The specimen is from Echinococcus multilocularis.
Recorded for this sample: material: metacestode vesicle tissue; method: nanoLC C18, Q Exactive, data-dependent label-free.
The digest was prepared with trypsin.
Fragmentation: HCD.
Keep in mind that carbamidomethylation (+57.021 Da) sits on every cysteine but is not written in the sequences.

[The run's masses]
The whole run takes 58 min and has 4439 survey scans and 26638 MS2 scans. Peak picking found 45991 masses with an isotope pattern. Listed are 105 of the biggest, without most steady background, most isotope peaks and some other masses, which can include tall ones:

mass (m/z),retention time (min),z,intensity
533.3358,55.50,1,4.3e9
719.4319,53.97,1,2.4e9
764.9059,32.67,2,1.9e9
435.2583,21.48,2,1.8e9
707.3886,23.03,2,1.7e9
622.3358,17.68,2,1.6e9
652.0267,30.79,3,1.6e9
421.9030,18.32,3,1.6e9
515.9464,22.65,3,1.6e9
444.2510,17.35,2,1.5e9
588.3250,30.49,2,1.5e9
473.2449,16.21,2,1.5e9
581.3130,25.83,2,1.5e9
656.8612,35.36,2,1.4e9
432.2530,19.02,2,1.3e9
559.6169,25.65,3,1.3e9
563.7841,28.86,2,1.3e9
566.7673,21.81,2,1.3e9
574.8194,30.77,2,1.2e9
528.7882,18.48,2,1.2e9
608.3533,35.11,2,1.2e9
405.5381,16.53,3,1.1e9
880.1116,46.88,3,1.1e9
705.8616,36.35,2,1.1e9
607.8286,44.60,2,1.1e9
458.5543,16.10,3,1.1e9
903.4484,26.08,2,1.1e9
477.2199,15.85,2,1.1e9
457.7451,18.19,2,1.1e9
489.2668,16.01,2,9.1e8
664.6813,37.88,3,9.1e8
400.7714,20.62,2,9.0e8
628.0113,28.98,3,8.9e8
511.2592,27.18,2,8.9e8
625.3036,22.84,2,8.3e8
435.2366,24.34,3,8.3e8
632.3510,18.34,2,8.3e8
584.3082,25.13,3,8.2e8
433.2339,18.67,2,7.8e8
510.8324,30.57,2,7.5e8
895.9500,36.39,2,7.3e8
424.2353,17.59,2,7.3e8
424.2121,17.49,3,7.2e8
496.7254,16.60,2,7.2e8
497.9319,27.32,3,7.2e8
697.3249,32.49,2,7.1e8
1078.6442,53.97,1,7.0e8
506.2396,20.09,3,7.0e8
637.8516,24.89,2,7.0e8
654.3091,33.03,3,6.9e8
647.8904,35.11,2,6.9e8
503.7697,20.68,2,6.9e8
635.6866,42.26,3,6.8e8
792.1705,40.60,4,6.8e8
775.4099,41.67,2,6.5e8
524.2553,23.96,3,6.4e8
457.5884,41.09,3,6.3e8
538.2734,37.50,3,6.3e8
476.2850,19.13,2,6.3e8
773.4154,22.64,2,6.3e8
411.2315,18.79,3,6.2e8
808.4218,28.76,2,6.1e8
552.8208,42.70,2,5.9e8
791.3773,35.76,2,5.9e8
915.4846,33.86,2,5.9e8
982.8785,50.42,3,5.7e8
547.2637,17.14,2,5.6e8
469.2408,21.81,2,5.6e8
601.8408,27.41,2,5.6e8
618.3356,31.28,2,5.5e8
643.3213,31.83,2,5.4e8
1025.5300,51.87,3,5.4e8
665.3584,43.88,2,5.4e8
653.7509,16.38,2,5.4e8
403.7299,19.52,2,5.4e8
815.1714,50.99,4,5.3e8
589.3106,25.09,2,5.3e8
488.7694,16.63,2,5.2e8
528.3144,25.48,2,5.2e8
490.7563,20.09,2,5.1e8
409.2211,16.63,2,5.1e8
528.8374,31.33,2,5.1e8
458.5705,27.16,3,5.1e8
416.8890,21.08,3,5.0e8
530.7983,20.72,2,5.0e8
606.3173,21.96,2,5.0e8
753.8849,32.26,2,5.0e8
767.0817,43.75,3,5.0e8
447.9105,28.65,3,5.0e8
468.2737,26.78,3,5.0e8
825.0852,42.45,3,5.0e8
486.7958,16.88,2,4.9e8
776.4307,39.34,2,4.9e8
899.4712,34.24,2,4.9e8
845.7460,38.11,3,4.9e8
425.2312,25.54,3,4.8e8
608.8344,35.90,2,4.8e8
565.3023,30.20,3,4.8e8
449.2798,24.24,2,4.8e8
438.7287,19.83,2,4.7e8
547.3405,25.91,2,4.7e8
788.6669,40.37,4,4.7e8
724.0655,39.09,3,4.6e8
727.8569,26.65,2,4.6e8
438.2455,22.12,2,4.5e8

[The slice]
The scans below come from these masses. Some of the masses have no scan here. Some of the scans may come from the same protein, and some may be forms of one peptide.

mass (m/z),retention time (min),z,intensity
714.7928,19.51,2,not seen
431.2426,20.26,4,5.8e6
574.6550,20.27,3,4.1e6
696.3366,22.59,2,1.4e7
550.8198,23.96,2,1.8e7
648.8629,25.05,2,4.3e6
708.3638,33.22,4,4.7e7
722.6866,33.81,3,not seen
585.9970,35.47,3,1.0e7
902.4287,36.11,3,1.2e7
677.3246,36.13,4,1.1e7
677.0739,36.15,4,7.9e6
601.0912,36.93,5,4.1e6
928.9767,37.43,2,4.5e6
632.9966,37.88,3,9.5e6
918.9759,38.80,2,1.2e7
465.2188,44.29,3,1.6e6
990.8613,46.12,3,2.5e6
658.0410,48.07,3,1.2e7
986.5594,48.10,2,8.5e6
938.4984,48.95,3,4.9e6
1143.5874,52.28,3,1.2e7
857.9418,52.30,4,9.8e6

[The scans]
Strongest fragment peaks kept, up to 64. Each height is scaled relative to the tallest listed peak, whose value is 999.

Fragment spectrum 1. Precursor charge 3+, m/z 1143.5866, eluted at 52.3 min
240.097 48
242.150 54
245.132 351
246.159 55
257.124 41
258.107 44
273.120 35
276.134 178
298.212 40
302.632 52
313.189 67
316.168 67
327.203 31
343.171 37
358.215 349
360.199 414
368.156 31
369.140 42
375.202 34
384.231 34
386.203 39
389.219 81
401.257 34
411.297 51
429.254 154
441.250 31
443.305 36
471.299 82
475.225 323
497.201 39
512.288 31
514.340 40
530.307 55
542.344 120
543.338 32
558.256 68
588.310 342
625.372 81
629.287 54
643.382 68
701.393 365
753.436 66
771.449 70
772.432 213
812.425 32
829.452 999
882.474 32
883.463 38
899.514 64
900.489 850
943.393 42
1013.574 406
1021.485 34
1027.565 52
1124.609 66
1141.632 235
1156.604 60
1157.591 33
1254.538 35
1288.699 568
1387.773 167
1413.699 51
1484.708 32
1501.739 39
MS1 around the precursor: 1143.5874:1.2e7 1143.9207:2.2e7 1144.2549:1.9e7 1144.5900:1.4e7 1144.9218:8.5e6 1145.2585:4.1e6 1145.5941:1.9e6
Candidates, best first:
1) MLILATQQQEQEAGDGTNLVFQLAGALLDNAR 99%
Fragment annotation: y(8) (829.452), y(9) (900.489), y(12) (1288.699), y(3) (360.199), y(10) (1013.574), y(6) (701.393), b(2) (245.132), b(3) (358.215), y(5) (588.310), y(4) (475.225), y(11) (1141.632), y(7) (772.432), int(FQ) (276.134), y(13) (1387.773), b(4) (471.299), b(6)-H2O (625.372), int(FQL) (389.219), b(7) (771.449), b(6) (643.382), int(QLA) (313.189), y(11)-NH3 (1124.609), b(7)-H2O (753.436), b(10) (1156.604), y(2) (246.159), int(QL) (242.150), b(9) (1027.565), int(LILA) (411.297), b(12) (1413.699), int(QE-H2O) (240.097), int(QE) (258.107), int(QQ) (257.124), int(ILA) (298.212), int(GTNL) (386.203), y(9)-NH3 (883.463), y(3)-NH3 (343.171), a(4) (443.305), int(GTN) (273.120), int(VFQ) (375.202), y(8)-NH3 (812.425), b(8)-NH3 (882.474), int(NLV) (327.203)

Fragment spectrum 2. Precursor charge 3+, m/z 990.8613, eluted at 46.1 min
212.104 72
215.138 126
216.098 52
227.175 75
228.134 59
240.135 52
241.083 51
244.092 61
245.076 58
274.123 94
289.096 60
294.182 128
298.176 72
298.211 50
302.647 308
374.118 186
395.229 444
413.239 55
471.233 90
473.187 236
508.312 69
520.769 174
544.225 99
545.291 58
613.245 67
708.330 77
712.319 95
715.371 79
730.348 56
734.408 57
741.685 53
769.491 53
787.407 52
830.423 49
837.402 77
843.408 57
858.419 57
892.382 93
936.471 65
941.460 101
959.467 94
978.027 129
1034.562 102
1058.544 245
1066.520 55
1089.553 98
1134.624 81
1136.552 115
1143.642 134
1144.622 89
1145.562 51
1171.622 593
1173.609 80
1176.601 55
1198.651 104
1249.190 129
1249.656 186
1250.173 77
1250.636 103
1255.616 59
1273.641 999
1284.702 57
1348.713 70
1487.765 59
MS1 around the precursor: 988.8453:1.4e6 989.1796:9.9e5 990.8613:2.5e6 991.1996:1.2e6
Candidates, best first:
1) RLCQATGATVLPTLTIPSPEELGFIER via the M+1 peak 90%
Fragment annotation: y(11) (1273.641), b(11) (1171.622), int(IPSP) (395.229), b(10) (1058.544), b(10)-H2O 2+ (520.769), b(9)-H2O (941.460), y(9) (1089.553), b(9) (959.467), b(9)-H2O 2+ (471.233), int(IPS) (298.176), y(13) (1487.765), y(11)-H2O (1255.616), y(9) 2+ (545.291), y(6) (734.408), b(8) (858.419), y(10) (1176.601), int(PTLT) (413.239), a(8) (830.423)

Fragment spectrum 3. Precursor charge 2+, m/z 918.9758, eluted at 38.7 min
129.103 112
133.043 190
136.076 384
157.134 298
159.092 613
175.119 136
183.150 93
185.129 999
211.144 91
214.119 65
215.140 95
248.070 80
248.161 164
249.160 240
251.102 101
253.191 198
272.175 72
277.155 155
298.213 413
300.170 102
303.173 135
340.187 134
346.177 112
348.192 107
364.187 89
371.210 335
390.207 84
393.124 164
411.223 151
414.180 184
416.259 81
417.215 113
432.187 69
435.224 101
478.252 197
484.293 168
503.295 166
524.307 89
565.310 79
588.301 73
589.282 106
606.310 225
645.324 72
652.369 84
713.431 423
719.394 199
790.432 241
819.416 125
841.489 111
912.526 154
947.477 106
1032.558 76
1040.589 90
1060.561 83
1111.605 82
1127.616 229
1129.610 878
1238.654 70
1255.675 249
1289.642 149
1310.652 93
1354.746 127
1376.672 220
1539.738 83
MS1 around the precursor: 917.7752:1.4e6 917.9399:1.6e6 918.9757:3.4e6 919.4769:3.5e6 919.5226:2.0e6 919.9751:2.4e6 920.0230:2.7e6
Candidates, best first:
1) IAIYSCPLEALQTETK 99%
Fragment annotation: b(2) (185.129), y(10) (1129.610), b(3) (298.213), Y immonium (136.076), a(2) (157.134), y(7) (790.432), int(IY-CO) (249.160), y(5) (606.310), y(12) (1376.672), y(6) (719.394), y(4) (478.252), C(cam) immonium (133.043), y(2) (248.161), int(IY) (277.155), int(PLEA) (411.223), y(11) (1289.642), int(PLE) (340.187), y(1)-H2O (129.103), int(IYS-H2O) (346.177), int(AIY) (348.192), y(5)-NH3 (589.282), int(YS) (251.102), int(AIYS) (435.224), int(PL-CO) (183.150), int(PL) (211.144), int(IYS) (364.187), int(PLEAL) (524.307), int(PLEALQ) (652.369), y(13) (1539.738), y(10)-H2O (1111.605), int(SC) (248.070), y(10) 2+ (565.310), y(9) (1032.558), y(5)-H2O (588.301), y(11) 2+ (645.324)

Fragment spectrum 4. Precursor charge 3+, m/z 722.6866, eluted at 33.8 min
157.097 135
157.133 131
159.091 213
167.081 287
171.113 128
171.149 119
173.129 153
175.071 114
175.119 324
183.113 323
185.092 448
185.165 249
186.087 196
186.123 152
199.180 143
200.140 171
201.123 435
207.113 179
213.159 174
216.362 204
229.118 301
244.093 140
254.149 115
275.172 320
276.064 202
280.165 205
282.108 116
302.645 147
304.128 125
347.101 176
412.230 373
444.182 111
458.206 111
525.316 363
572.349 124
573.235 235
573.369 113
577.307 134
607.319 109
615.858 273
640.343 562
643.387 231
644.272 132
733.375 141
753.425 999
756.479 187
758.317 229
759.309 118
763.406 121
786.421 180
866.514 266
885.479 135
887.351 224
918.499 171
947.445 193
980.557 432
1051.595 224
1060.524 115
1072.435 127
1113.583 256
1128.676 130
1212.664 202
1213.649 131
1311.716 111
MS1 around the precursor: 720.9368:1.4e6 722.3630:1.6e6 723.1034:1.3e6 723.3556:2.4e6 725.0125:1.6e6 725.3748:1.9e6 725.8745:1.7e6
Candidates, best first:
1) LDPSICDANEANILDLHGAK 90%
Fragment annotation: y(7) (753.425), y(6) (640.343), a(2) (201.123), y(9) (980.557), y(4) (412.230), y(5) (525.316), y(3) (275.172), b(2) (229.118), y(8) (866.514), int(PSICD) (573.235), y(10) (1051.595), int(CDA) (347.101), y(2)-H2O (200.140), int(PSICDA) (644.272), int(PSIC) (458.206)

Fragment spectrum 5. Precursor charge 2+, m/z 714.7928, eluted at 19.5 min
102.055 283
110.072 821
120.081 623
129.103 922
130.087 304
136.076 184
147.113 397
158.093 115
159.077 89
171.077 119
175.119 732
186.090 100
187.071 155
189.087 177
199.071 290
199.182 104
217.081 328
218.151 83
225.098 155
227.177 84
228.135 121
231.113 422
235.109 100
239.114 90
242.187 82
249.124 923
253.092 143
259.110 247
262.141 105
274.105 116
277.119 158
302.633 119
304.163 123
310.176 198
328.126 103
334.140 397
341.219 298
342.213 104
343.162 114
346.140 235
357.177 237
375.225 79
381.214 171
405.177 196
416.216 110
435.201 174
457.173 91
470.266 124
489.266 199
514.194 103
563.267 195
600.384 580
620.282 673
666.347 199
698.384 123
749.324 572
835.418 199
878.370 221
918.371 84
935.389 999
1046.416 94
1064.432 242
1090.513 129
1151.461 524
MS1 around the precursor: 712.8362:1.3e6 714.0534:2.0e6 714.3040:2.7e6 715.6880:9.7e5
Candidates, best first:
1) EFSEGEEGQMER via the M+1 peak 99%
Fragment annotation: y(8) (935.389), a(2) (249.124), y(1) (175.119), y(5) (620.282), F immonium (120.081), y(6) (749.324), y(10) (1151.461), int(SE) (217.081), int(SE-H2O) (199.071), a(1) (102.055), b(2)-H2O (259.110), y(9) (1064.432), b(3)-H2O (346.140), y(7) (878.370), int(SE-CO) (189.087), y(3) (435.201), b(2) (277.119), int(EG) (187.071), y(2) (304.163), int(SEG) (274.105), y(1)-NH3 (158.093), int(FS) (235.109), y(9)-H2O (1046.416), int(EG-CO) (159.077), y(8)-NH3 (918.371)

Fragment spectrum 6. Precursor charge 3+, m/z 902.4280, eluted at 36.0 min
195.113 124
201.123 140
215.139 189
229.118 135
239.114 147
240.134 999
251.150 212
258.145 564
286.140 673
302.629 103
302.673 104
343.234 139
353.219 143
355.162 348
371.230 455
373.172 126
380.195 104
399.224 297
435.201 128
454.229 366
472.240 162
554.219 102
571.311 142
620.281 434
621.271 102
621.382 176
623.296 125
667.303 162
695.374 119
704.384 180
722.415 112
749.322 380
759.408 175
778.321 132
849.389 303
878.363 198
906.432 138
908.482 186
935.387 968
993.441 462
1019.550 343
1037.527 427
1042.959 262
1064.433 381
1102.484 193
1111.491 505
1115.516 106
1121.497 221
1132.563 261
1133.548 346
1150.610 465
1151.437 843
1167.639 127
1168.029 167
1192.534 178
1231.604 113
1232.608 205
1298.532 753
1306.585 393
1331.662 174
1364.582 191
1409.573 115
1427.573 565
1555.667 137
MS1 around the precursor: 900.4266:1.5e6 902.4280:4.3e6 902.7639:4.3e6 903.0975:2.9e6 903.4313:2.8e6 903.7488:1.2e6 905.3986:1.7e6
Candidates, best first:
1) GTVLLHTADELKEFSEGEEGQMER 99%
Fragment annotation: b(3)-H2O (240.134), y(8) (935.387), y(11) (1298.532), y(12) (1427.573), b(3) (258.145), y(19) 2+ (1111.491), b(11) (1150.610), b(4) (371.230), y(5) (620.281), b(10) (1037.527), y(9) (1064.433), y(6) (749.322), y(18) 2+ (1042.959), int(LH) (251.150), y(7) (878.363), y(19)-H2O 2+ (1102.484), b(9) (908.482), b(13) 2+ (704.384), y(20) 2+ (1168.029), int(HT) (239.114), b(4)-H2O (353.219), int(TV) (201.123), a(4) (343.234), y(13) (1555.667), y(3) (435.201), b(13)-H2O 2+ (695.374), y(12)-H2O (1409.573), b(7) (722.415)

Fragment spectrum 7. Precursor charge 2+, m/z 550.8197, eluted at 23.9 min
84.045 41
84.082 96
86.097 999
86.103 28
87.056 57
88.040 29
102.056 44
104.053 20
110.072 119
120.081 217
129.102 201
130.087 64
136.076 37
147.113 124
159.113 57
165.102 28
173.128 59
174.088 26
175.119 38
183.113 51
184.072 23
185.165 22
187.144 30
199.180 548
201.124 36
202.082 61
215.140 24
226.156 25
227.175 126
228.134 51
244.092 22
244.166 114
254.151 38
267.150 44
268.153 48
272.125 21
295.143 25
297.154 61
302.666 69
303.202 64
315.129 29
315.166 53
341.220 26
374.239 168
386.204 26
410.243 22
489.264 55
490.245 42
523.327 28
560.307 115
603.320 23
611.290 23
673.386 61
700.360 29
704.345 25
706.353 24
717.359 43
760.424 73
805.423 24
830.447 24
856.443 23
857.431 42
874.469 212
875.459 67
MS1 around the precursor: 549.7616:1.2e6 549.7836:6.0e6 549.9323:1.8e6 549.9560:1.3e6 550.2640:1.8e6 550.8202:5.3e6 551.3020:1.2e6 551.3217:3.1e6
Candidates, best first:
1) IINSIADAGVK 99%
Fragment annotation: L/I immonium (86.097), a(2) (199.180), y(9) (874.469), y(1)-H2O (129.102), y(4) (374.239), b(2) (227.175), y(1) (147.113), y(6) (560.307), K-NH3 immonium (84.082), y(8) (760.424), y(1)-NH3 (130.087), y(3) (303.202), int(INS-H2O) (297.154), y(7) (673.386), int(NS) (202.082), int(SI-CO) (173.128), N immonium (87.056), y(5) (489.264), int(INS) (315.166), int(IN) (228.134), int(SI-H2O) (183.113), y(9)-NH3 (857.431), int(SI) (201.124), D immonium (88.040), int(ADAG) (315.129), b(5)-H2O (523.327), int(NS-CO) (174.088), int(NSIA) (386.204), b(3) (341.220), y(9)-H2O (856.443), int(NS-H2O) (184.072), b(4)-H2O (410.243), int(DAG) (244.092)

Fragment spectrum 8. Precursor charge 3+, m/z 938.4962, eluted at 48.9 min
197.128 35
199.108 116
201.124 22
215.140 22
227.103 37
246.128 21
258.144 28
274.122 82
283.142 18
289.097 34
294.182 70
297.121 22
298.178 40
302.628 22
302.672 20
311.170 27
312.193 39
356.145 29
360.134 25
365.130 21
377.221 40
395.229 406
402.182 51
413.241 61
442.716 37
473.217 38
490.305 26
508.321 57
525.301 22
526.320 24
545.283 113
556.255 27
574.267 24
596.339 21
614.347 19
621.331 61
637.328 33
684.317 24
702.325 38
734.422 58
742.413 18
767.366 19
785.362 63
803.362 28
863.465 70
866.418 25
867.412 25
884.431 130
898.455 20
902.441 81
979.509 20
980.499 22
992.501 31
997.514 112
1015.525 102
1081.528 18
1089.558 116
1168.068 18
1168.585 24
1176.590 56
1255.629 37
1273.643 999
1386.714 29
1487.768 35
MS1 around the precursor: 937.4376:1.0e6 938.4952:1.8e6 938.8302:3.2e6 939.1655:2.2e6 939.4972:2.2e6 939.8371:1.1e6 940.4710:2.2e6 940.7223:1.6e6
Candidates, best first:
1) LCQATGATVLPTLTIPSPEELGFIER 99%
Fragment annotation: y(11) (1273.643), int(IPSP) (395.229), b(9)-H2O (884.431), y(9) (1089.558), int(PT) (199.108), y(9) 2+ (545.283), b(10)-H2O (997.514), b(10) (1015.525), b(2) (274.122), b(9) (902.441), int(LPT-H2O) (294.182), y(7) (863.465), b(8)-H2O (785.362), y(5) (621.331), int(PTLT) (413.241), y(6) (734.422), y(10) (1176.590), b(3) (402.182), int(IPS) (298.178), int(LPT) (312.193), b(7) (702.325), b(4) (473.217), int(PE) (227.103), y(11)-H2O (1255.629), int(TL-H2O) (197.128), y(13) (1487.768), int(CQ) (289.097), y(11) 2+ (637.328), y(8) (992.501), int(PEE) (356.145), y(12) (1386.714), b(8) (803.362), b(5)-H2O (556.255), y(5) 2+ (311.170), int(CQA) (360.134), int(PTLTI) (526.320), b(7)-H2O (684.317), b(5) (574.267), int(TL) (215.140), int(TV) (201.124), a(2) (246.128)

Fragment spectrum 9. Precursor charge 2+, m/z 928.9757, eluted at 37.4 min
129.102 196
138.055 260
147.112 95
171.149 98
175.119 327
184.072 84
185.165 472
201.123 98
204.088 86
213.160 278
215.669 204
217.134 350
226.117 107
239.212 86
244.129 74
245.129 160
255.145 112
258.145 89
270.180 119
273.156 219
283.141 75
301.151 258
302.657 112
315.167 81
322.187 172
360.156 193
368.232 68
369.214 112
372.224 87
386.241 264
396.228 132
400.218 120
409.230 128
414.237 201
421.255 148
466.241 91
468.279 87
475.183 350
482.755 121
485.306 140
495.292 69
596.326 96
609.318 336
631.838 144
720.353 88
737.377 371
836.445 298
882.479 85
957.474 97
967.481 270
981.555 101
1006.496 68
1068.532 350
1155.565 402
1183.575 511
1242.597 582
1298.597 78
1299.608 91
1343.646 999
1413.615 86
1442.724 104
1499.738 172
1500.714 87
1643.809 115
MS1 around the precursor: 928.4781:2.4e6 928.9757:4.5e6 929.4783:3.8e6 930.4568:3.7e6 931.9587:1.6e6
Candidates, best first:
1) VLGSGVTSSTMVQGMVFR via the M+1 peak 99%
Fragment annotation: y(12) (1343.646), y(11) (1242.597), a(2) (185.165), y(10) (1155.565), y(6) (737.377), y(9) (1068.532), y(5) (609.318), y(1) (175.119), y(7) (836.445), b(2) (213.160), y(8) (967.481), a(5) (386.241), int(GSGV) (301.151), b(5) (414.237), y(14) (1499.738), y(2) (322.187), y(3) (421.255), b(5)-H2O (396.228), b(3) (270.180), int(SGV-H2O) (226.117), y(13) (1442.724), int(VT) (201.123), int(LGS) (258.145), y(6)-NH3 (720.353), int(LGSG) (315.167), int(SGV) (244.129), b(6)-H2O (495.292)

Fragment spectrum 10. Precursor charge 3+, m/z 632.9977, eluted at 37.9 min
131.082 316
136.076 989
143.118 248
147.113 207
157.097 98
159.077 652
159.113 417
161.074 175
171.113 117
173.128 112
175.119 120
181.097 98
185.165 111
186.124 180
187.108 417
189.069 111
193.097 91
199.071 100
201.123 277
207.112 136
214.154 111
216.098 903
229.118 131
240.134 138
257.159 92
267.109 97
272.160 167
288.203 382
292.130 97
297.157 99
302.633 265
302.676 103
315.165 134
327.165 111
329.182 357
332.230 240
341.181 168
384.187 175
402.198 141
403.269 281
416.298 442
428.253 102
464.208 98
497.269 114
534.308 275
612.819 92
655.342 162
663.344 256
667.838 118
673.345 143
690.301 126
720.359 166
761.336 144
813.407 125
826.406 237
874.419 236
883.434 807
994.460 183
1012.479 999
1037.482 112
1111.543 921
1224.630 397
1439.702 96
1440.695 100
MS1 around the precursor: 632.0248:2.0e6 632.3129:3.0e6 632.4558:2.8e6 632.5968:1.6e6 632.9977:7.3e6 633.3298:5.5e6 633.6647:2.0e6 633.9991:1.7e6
Candidates, best first:
1) TGLSVSQIVEGYEMAGKK 99%
Fragment annotation: y(9) (1012.479), Y immonium (136.076), y(10) (1111.543), int(SQ) (216.098), y(8) (883.434), b(2) (159.077), int(SV-CO) (159.113), int(SV) (187.108), y(11) (1224.630), int(SQI) (329.182), a(2) (131.082), y(4) (403.269), int(LS) (201.123), y(5) (534.308), y(6) (663.344), int(GL-CO) (143.118), y(3) (332.230), y(7) (826.406), y(1) (147.113), y(9)-H2O (994.460), int(GK) (186.124), b(4)-H2O (341.181), b(3) (272.160), y(13) 2+ (720.359), b(7)-H2O (655.342), b(7) (673.345), int(SVSQ) (402.198), int(VSQ) (315.165), int(VE) (229.118), y(15) 2+ (813.407), y(12)-H2O 2+ (667.838), int(GL) (171.113), int(LS-CO) (173.128), int(VSQI) (428.253), y(13) 13C (1440.695), int(VSQ-H2O) (297.157), y(13) (1439.702), y(11) 2+ (612.819), int(AGK) (257.159)

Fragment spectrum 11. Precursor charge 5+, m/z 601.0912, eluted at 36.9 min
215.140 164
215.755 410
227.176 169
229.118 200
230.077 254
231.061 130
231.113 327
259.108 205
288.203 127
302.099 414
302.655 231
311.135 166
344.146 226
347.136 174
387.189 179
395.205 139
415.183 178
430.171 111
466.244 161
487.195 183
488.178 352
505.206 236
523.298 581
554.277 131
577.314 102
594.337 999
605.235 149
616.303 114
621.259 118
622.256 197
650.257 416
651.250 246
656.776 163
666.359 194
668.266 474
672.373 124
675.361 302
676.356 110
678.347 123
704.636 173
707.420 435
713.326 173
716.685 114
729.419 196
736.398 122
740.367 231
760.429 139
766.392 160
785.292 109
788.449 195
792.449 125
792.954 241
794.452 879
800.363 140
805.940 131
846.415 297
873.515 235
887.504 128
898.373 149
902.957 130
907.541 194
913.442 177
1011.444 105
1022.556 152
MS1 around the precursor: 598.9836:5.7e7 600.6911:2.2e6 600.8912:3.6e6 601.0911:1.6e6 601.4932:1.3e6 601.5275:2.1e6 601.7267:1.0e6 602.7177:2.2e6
Candidates, best first: no reliable match

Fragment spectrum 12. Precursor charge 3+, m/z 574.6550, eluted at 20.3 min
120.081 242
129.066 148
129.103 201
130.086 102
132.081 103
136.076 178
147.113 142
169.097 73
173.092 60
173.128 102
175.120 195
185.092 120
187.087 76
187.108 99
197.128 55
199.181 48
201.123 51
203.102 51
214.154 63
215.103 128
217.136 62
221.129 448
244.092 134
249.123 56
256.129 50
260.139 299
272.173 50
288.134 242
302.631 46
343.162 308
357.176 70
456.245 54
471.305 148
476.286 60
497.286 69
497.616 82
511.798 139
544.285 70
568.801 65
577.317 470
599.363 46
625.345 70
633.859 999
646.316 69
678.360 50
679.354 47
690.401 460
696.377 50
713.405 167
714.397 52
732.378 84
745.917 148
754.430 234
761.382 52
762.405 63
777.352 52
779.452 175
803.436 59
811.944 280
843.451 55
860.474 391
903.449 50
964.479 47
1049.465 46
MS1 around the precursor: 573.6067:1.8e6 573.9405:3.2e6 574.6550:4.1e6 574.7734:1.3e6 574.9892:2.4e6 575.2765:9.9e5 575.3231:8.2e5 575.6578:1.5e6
Candidates, best first:
1) VDQIIMSRPAGGPKPR 99%
Fragment annotation: y(12) 2+ (633.859), y(11) 2+ (577.317), y(13) 2+ (690.401), b(3) (343.162), y(15) 2+ (811.944), y(14) 2+ (754.430), y(1) (175.120), y(8) (779.452), y(14)-NH3 2+ (745.917), int(AG) (129.066), y(10) 2+ (511.798), int(DQ) (244.092), b(2) (215.103), a(2) (187.108), int(PA) (169.097), y(12)-NH3 2+ (625.345), int(DQI) (357.176), y(11)-NH3 2+ (568.801), y(15)-NH3 2+ (803.436), b(4) (456.245), y(2) (272.173)

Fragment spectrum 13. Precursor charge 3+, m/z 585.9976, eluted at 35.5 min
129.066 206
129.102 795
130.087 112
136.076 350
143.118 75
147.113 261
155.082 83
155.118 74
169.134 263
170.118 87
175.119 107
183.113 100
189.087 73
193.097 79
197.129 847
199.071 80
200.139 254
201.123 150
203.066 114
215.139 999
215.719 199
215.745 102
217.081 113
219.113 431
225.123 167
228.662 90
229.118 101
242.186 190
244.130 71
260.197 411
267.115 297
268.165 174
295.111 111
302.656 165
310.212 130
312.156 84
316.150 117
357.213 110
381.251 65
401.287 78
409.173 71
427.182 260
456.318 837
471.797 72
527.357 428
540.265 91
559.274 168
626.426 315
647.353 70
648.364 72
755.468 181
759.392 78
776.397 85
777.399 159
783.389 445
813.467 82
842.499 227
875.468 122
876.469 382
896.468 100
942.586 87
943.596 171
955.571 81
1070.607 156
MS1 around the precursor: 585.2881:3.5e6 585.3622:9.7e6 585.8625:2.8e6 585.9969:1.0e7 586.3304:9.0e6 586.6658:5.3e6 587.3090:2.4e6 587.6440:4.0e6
Candidates, best first:
1) EISDLKDISEVAPVIK 99%
Fragment annotation: a(2) (215.139), int(PV) (197.129), y(4) (456.318), y(1)-H2O (129.102), b(7)-H2O (783.389), y(5) (527.357), y(2) (260.197), y(6) (626.426), int(PV-CO) (169.134), y(1) (147.113), b(4)-H2O (427.182), y(8) (842.499), y(2)-H2O (242.186), y(7) (755.468), int(VAP) (268.165), b(2)-H2O (225.123), y(10) (1070.607), int(IS) (201.123), int(PVI) (310.212), int(ISD) (316.150), int(SD) (203.066), int(SE) (217.081), y(1)-NH3 (130.087), int(DLK) (357.213), int(DL) (229.118), int(IS-H2O) (183.113), b(8)-H2O (896.468), b(5)-H2O (540.265), y(4) 2+ (228.662), b(3)-H2O (312.156), y(9) (955.571), int(SE-H2O) (199.071), int(SE-CO) (189.087), int(KD) (244.130), int(APVI) (381.251)

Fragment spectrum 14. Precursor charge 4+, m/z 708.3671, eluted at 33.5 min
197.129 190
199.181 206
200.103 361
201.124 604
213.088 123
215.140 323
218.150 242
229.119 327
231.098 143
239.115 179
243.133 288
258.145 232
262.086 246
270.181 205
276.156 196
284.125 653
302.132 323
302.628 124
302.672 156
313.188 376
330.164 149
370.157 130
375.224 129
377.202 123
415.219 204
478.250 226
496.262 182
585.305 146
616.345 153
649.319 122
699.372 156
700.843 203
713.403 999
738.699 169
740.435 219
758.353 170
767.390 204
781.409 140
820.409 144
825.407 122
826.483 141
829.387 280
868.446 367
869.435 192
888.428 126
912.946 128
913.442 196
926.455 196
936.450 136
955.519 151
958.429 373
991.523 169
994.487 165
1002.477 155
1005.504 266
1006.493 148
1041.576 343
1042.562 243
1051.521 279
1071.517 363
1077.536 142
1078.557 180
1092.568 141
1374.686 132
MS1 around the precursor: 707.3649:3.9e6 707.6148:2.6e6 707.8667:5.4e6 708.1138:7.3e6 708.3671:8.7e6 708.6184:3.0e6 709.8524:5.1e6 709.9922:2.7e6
Candidates, best first:
1) ATEIIAQLYANHQAGQIHSGFVTTEK via the M+3 peak 95%
Fragment annotation: b(3)-H2O (284.125), int(IAQ) (313.188), y(8) (868.446), b(3) (302.132), y(9) (1005.504), y(2)-H2O (258.145), y(4) (478.250), y(21) 3+ (767.390), b(4) (415.219), y(17) 2+ 13C (913.442), y(2) (276.156), y(18) 2+ (994.487), y(15) 2+ (820.409), y(7) (781.409), y(13) (1374.686), y(17) 2+ (912.946), y(3) (377.202)

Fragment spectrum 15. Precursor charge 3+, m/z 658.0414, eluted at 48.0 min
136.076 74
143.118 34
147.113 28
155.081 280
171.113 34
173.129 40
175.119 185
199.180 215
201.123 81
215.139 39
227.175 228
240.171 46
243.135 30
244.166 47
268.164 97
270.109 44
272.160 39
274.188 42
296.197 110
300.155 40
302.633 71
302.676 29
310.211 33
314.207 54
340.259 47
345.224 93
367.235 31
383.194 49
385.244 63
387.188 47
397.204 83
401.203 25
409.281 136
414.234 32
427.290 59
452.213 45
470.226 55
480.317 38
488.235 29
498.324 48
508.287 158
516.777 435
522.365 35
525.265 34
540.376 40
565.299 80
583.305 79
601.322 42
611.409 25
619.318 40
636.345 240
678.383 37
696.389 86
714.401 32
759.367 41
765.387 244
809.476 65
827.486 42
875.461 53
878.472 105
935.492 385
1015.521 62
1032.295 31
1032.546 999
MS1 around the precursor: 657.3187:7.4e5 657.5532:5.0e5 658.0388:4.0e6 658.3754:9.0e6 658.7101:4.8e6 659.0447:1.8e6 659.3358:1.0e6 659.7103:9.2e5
Candidates, best first:
1) ILLSLADTIPGLEQYAVR 99%
Fragment annotation: y(9) (1032.546), y(9) 2+ (516.777), y(8) (935.492), int(PG) (155.081), y(6) (765.387), y(5) (636.345), b(2) (227.175), a(2) (199.180), y(1) (175.119), y(4) (508.287), b(4)-H2O (409.281), int(LLS-H2O) (296.197), y(7) (878.472), int(IPG) (268.164), y(3) (345.224), int(PGLE) (397.204), int(LS) (201.123), Y immonium (136.076), b(8)-H2O (809.476), int(LSLA) (385.244), y(9)-NH3 (1015.521), b(4) (427.290), int(LLS) (314.207), y(6) 2+ (383.194), b(3) (340.259), int(SLAD) (387.188), b(8) (827.486), y(2) (274.188), y(5)-NH3 (619.318), int(LS-CO) (173.129), b(5) (540.376), int(LAD) (300.155), int(SLA) (272.160), int(TI) (215.139), b(5)-H2O (522.365), int(PGLEQ) (525.265), int(GL-CO) (143.118), int(GL) (171.113), int(LE) (243.135), b(6) (611.409), int(LADT) (401.203)

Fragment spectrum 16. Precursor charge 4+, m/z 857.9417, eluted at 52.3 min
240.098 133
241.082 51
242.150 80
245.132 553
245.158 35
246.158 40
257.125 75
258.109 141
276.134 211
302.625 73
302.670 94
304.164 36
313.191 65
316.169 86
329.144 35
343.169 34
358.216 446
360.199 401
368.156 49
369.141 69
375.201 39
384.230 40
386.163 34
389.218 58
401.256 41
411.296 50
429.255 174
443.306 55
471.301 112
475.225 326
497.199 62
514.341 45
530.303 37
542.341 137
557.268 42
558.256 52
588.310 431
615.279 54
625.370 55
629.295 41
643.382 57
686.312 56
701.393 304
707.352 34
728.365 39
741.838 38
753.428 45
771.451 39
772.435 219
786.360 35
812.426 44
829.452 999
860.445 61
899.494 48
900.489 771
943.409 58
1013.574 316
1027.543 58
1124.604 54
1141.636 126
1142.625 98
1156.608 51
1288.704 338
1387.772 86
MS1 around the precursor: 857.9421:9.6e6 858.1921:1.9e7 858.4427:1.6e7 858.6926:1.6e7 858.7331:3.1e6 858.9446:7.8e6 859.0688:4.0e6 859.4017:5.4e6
Same neutral mass as scan 1, in a different charge state and at about the same time. Recurring here: scan 1's y(6), y(7), y(8), y(9), y(10), y(11), y(12) and y(13).
Candidates, best first:
1) MLILATQQQEQEAGDGTNLVFQLAGALLDNAR 99%
Fragment annotation: y(8) (829.452), y(9) (900.489), b(2) (245.132), b(3) (358.216), y(5) (588.310), y(3) (360.199), y(12) (1288.704), y(4) (475.225), y(10) (1013.574), y(6) (701.393), y(7) (772.435), int(FQ) (276.134), int(QE) (258.109), b(5) (542.341), int(QE-H2O) (240.098), y(11) (1141.636), b(4) (471.301), y(13) (1387.772), int(QL) (242.150), int(QQ) (257.125), b(9) (1027.543), int(FQL) (389.218), b(6) (643.382), b(6)-H2O (625.370), a(4) (443.306), y(11)-NH3 (1124.604), b(10) (1156.608), int(LILA) (411.296), b(8) (899.494), a(5) (514.341), b(7)-H2O (753.428), y(8)-NH3 (812.426), y(2) (246.158), b(7) (771.451), int(VFQ) (375.201), int(QEA) (329.144), y(3)-NH3 (343.169)

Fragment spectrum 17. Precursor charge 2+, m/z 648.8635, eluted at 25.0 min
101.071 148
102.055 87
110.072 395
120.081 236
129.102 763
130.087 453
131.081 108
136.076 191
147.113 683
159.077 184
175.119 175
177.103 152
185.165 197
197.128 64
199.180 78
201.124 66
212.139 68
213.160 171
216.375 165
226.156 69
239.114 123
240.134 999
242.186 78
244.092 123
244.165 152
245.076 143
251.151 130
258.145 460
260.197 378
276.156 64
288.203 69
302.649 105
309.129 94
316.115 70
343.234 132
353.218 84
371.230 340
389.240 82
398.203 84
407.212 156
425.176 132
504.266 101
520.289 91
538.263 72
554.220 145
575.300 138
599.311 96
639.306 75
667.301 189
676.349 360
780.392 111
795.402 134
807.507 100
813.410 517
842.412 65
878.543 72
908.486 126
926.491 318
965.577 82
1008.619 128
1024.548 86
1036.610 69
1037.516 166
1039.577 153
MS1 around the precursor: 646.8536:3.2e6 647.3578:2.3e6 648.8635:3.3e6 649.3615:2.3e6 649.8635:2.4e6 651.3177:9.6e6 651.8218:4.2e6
Relative to scan 6, this peptide measures about 1408.55 Da lighter. Shared peaks include that scan's b(3), b(4), b(9) and b(10). Shifted by that mass, divided by the ion's charge: scan 6's y(13) to 147.113 (y(1) here), y(19) 2+ to 407.212 (y(7) 2+ here).
Candidates, best first:
1) GTVLLHTADELK 99%
Fragment annotation: b(3)-H2O (240.134), y(1)-H2O (129.102), y(1) (147.113), y(7) (813.410), b(3) (258.145), y(1)-NH3 (130.087), H immonium (110.072), y(2) (260.197), y(6) (676.349), b(4) (371.230), y(8) (926.491), int(VL-CO) (185.165), b(2) (159.077), int(VL) (213.160), b(10) (1037.516), y(7) 2+ (407.212), y(9) (1039.577), int(DE) (245.076), y(5) (575.300), y(7)-H2O (795.402), a(4) (343.234), int(HTAD) (425.176), int(LH) (251.151), b(9) (908.486), int(HT) (239.114), a(2) (131.081), y(4) (504.266), y(9) 2+ (520.289), E immonium (102.055), y(7)-H2O 2+ (398.203), b(4)-H2O (353.218), y(3) (389.240), y(2)-H2O (242.186), int(ADE) (316.115), int(TV) (201.124)

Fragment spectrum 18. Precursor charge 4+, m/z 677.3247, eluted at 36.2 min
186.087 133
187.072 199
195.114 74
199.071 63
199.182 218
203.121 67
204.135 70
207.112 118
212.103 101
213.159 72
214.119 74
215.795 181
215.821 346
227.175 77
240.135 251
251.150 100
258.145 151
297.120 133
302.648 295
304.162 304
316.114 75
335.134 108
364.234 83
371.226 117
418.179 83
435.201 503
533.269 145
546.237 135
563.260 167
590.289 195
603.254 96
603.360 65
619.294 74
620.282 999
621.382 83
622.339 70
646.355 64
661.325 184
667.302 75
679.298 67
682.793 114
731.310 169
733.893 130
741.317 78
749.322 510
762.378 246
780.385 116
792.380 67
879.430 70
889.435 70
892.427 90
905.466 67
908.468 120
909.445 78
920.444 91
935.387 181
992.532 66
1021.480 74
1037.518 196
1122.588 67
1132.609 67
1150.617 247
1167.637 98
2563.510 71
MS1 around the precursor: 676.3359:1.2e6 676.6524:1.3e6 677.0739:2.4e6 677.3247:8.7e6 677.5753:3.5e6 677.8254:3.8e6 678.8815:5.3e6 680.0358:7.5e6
Candidates, best first:
1) GTVLLHTADELKEFSEGEEGQMER via the M+1 peak 99%
Fragment annotation: y(5) (620.282), y(6) (749.322), y(3) (435.201), y(2) (304.162), b(3)-H2O (240.135), b(11) (1150.617), int(LL-CO) (199.182), int(AD) (187.072), b(10) (1037.518), y(8) (935.387), y(6)-H2O (731.310), y(4) (563.260), b(3) (258.145), y(4)-NH3 (546.237), int(GQ) (186.087), b(9) (908.468), b(4) (371.226), int(LH) (251.150), y(5)-NH3 (603.254), y(3)-NH3 (418.179), int(LLH) (364.234), b(6) (621.382), y(19) 3+ (741.317), int(LL) (227.175), int(ADE) (316.114), int(VL) (213.159), b(11)-H2O (1132.609), b(17)-H2O 2+ (905.466), b(6)-H2O (603.360)

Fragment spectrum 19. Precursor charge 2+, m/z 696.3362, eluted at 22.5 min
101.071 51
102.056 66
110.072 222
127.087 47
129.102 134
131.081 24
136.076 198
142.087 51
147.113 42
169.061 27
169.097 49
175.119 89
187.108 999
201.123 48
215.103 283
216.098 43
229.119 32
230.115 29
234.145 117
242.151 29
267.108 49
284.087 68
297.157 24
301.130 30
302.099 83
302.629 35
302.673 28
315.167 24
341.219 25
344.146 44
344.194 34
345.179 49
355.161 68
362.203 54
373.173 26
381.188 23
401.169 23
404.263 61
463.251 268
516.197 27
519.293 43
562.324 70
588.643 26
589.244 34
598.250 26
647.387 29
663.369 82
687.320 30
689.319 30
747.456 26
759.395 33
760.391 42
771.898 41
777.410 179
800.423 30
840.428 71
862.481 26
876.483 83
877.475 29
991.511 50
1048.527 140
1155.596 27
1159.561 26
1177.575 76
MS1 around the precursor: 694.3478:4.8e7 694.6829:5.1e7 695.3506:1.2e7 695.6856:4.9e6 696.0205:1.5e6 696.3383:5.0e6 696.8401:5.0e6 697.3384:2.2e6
Candidates, best first:
1) DVEGDVNTVTQSK 99%
Fragment annotation: a(2) (187.108), b(2) (215.103), y(4) (463.251), y(7) (777.410), y(10) (1048.527), y(1)-H2O (129.102), y(2) (234.145), y(8) (876.483), int(EGD) (302.099), y(6) (663.369), y(11) (1177.575), y(5) (562.324), int(EGD-H2O) (284.087), E immonium (102.056), y(3) (362.203), Q immonium (101.071), y(9) (991.511), y(3)-NH3 (345.179), int(TV) (201.123), b(3) (344.146), int(NT) (216.098), y(7)-NH3 (760.391), y(1) (147.113), y(3)-H2O (344.194), y(7)-H2O (759.395), int(VE) (229.119), parent-H2O 2+ (687.320), int(TQ) (230.115), b(5) (516.197), a(4) (373.173), y(11)-H2O (1159.561), int(VNT-H2O) (297.157), int(VNT) (315.167), b(4) (401.169)

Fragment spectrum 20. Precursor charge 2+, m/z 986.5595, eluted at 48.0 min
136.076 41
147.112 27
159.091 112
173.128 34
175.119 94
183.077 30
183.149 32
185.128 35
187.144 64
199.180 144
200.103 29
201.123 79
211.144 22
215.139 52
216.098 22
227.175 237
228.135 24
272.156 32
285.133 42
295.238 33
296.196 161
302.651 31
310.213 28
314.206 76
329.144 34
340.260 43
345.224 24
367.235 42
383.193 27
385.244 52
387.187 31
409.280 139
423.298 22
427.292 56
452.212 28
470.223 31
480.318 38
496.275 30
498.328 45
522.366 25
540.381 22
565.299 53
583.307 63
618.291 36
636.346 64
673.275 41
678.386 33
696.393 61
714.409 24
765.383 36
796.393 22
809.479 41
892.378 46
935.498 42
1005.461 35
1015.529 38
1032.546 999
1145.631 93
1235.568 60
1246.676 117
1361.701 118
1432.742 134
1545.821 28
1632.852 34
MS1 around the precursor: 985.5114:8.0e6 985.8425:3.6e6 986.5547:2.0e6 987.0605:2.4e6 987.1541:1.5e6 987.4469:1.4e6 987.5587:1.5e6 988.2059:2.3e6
Same neutral mass as scan 15, in a different charge state and at about the same time. The peaks in common include that scan's b(4), b(5), y(1), y(3), y(5), y(6), y(8) and y(9).
Candidates, best first:
1) ILLSLADTIPGLEQYAVR 99%
Fragment annotation: y(9) (1032.546), b(2) (227.175), int(LLS-H2O) (296.196), a(2) (199.180), b(4)-H2O (409.280), y(13) (1432.742), y(12) (1361.701), y(11) (1246.676), y(1) (175.119), y(10) (1145.631), int(LS) (201.123), int(LLS) (314.206), y(5) (636.346), int(TI-CO) (187.144), b(4) (427.292), int(LSLA) (385.244), int(TI) (215.139), b(3) (340.260), y(8) (935.498), b(8)-H2O (809.479), Y immonium (136.076), y(9)-NH3 (1015.529), y(6) (765.383), int(LA) (185.128), y(15) (1632.852), int(LS-CO) (173.128), int(IP-CO) (183.149), int(SLAD) (387.187), y(14) (1545.821), b(5)-H2O (522.366), y(3) (345.224), int(IP) (211.144), b(5) (540.381)

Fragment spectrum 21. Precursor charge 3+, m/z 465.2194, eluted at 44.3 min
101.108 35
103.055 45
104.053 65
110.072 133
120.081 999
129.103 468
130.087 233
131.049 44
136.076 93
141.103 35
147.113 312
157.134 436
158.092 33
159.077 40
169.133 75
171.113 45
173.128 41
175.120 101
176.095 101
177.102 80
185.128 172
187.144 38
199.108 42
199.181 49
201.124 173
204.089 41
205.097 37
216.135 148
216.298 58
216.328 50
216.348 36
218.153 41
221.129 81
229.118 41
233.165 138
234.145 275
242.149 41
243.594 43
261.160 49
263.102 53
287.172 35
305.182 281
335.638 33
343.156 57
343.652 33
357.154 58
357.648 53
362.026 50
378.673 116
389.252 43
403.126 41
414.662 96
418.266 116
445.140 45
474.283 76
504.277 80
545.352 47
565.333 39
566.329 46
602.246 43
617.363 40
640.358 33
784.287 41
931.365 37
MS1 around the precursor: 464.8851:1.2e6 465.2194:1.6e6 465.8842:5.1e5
Candidates, best first:
1) VPAPRFSDM[+15.9949]DDK 35%
2) VTSWGGWGPCSAK via the M+1 peak 15%
Fragment annotation (best match): F immonium (120.081), y(1)-H2O (129.103), y(1) (147.113), y(1)-NH3 (130.087), a(2) (169.133), M immonium (104.053), b(5) 2+ (261.160), K immonium (101.108)

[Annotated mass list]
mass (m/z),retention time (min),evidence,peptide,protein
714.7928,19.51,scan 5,EFSEGEEGQMER via the M+1 peak,T-complex protein 1 subunit theta (A0A068YAT9)
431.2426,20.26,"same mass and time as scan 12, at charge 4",VDQIIMSRPAGGPKPR,T-complex protein 1 subunit theta (A0A068YAT9)
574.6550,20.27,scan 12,VDQIIMSRPAGGPKPR,T-complex protein 1 subunit theta (A0A068YAT9)
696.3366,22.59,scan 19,DVEGDVNTVTQSK,T-complex protein 1 subunit theta (A0A068YAT9)
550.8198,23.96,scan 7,IINSIADAGVK,T-complex protein 1 subunit theta (A0A068YAT9)
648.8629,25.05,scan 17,GTVLLHTADELK,T-complex protein 1 subunit theta (A0A068YAT9)
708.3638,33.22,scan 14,ATEIIAQLYANHQAGQIHSGFVTTEK via the M+3 peak,T-complex protein 1 subunit theta (A0A068YAT9)
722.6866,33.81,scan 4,LDPSICDANEANILDLHGAK,T-complex protein 1 subunit theta (A0A068YAT9)
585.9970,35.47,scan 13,EISDLKDISEVAPVIK,T-complex protein 1 subunit theta (A0A068YAT9)
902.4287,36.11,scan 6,GTVLLHTADELKEFSEGEEGQMER,T-complex protein 1 subunit theta (A0A068YAT9)
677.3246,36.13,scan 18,GTVLLHTADELKEFSEGEEGQMER via the M+1 peak,T-complex protein 1 subunit theta (A0A068YAT9)
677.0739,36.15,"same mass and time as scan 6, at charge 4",GTVLLHTADELKEFSEGEEGQMER,T-complex protein 1 subunit theta (A0A068YAT9)
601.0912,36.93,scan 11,unknown,-
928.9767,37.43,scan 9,VLGSGVTSSTMVQGMVFR via the M+1 peak,T-complex protein 1 subunit theta (A0A068YAT9)
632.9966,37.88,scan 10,TGLSVSQIVEGYEMAGKK,T-complex protein 1 subunit theta (A0A068YAT9)
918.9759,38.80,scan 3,IAIYSCPLEALQTETK,T-complex protein 1 subunit theta (A0A068YAT9)
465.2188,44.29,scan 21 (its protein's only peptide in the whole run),VPAPRFSDM[+15.9949]DDK (only a guess),"Uveal autoantigen with coiled coil domains (A0A068Y1L2), if the peptide is right (rests on one peptide)"
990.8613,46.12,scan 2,RLCQATGATVLPTLTIPSPEELGFIER via the M+1 peak,T-complex protein 1 subunit theta (A0A068YAT9)
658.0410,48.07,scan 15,ILLSLADTIPGLEQYAVR,T-complex protein 1 subunit theta (A0A068YAT9)
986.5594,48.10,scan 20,ILLSLADTIPGLEQYAVR,T-complex protein 1 subunit theta (A0A068YAT9)
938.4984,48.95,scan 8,LCQATGATVLPTLTIPSPEELGFIER,T-complex protein 1 subunit theta (A0A068YAT9)
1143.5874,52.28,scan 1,MLILATQQQEQEAGDGTNLVFQLAGALLDNAR,T-complex protein 1 subunit theta (A0A068YAT9)
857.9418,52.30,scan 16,MLILATQQQEQEAGDGTNLVFQLAGALLDNAR,T-complex protein 1 subunit theta (A0A068YAT9)

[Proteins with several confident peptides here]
- Scans 1, 2, 3, 4, 5, 6, 7, 8, 9, 10, 12, 13, 14, 15, 16, 17, 18, 19 and 20: 16 peptides of T-complex protein 1 subunit theta (EmuJ_000683800, A0A068YAT9). These scans cover residues 85-116, 121-138, 150-165, 207-224, 226-289, 323-349, 422-439, 460-505 and 522-537 of its 545 residues.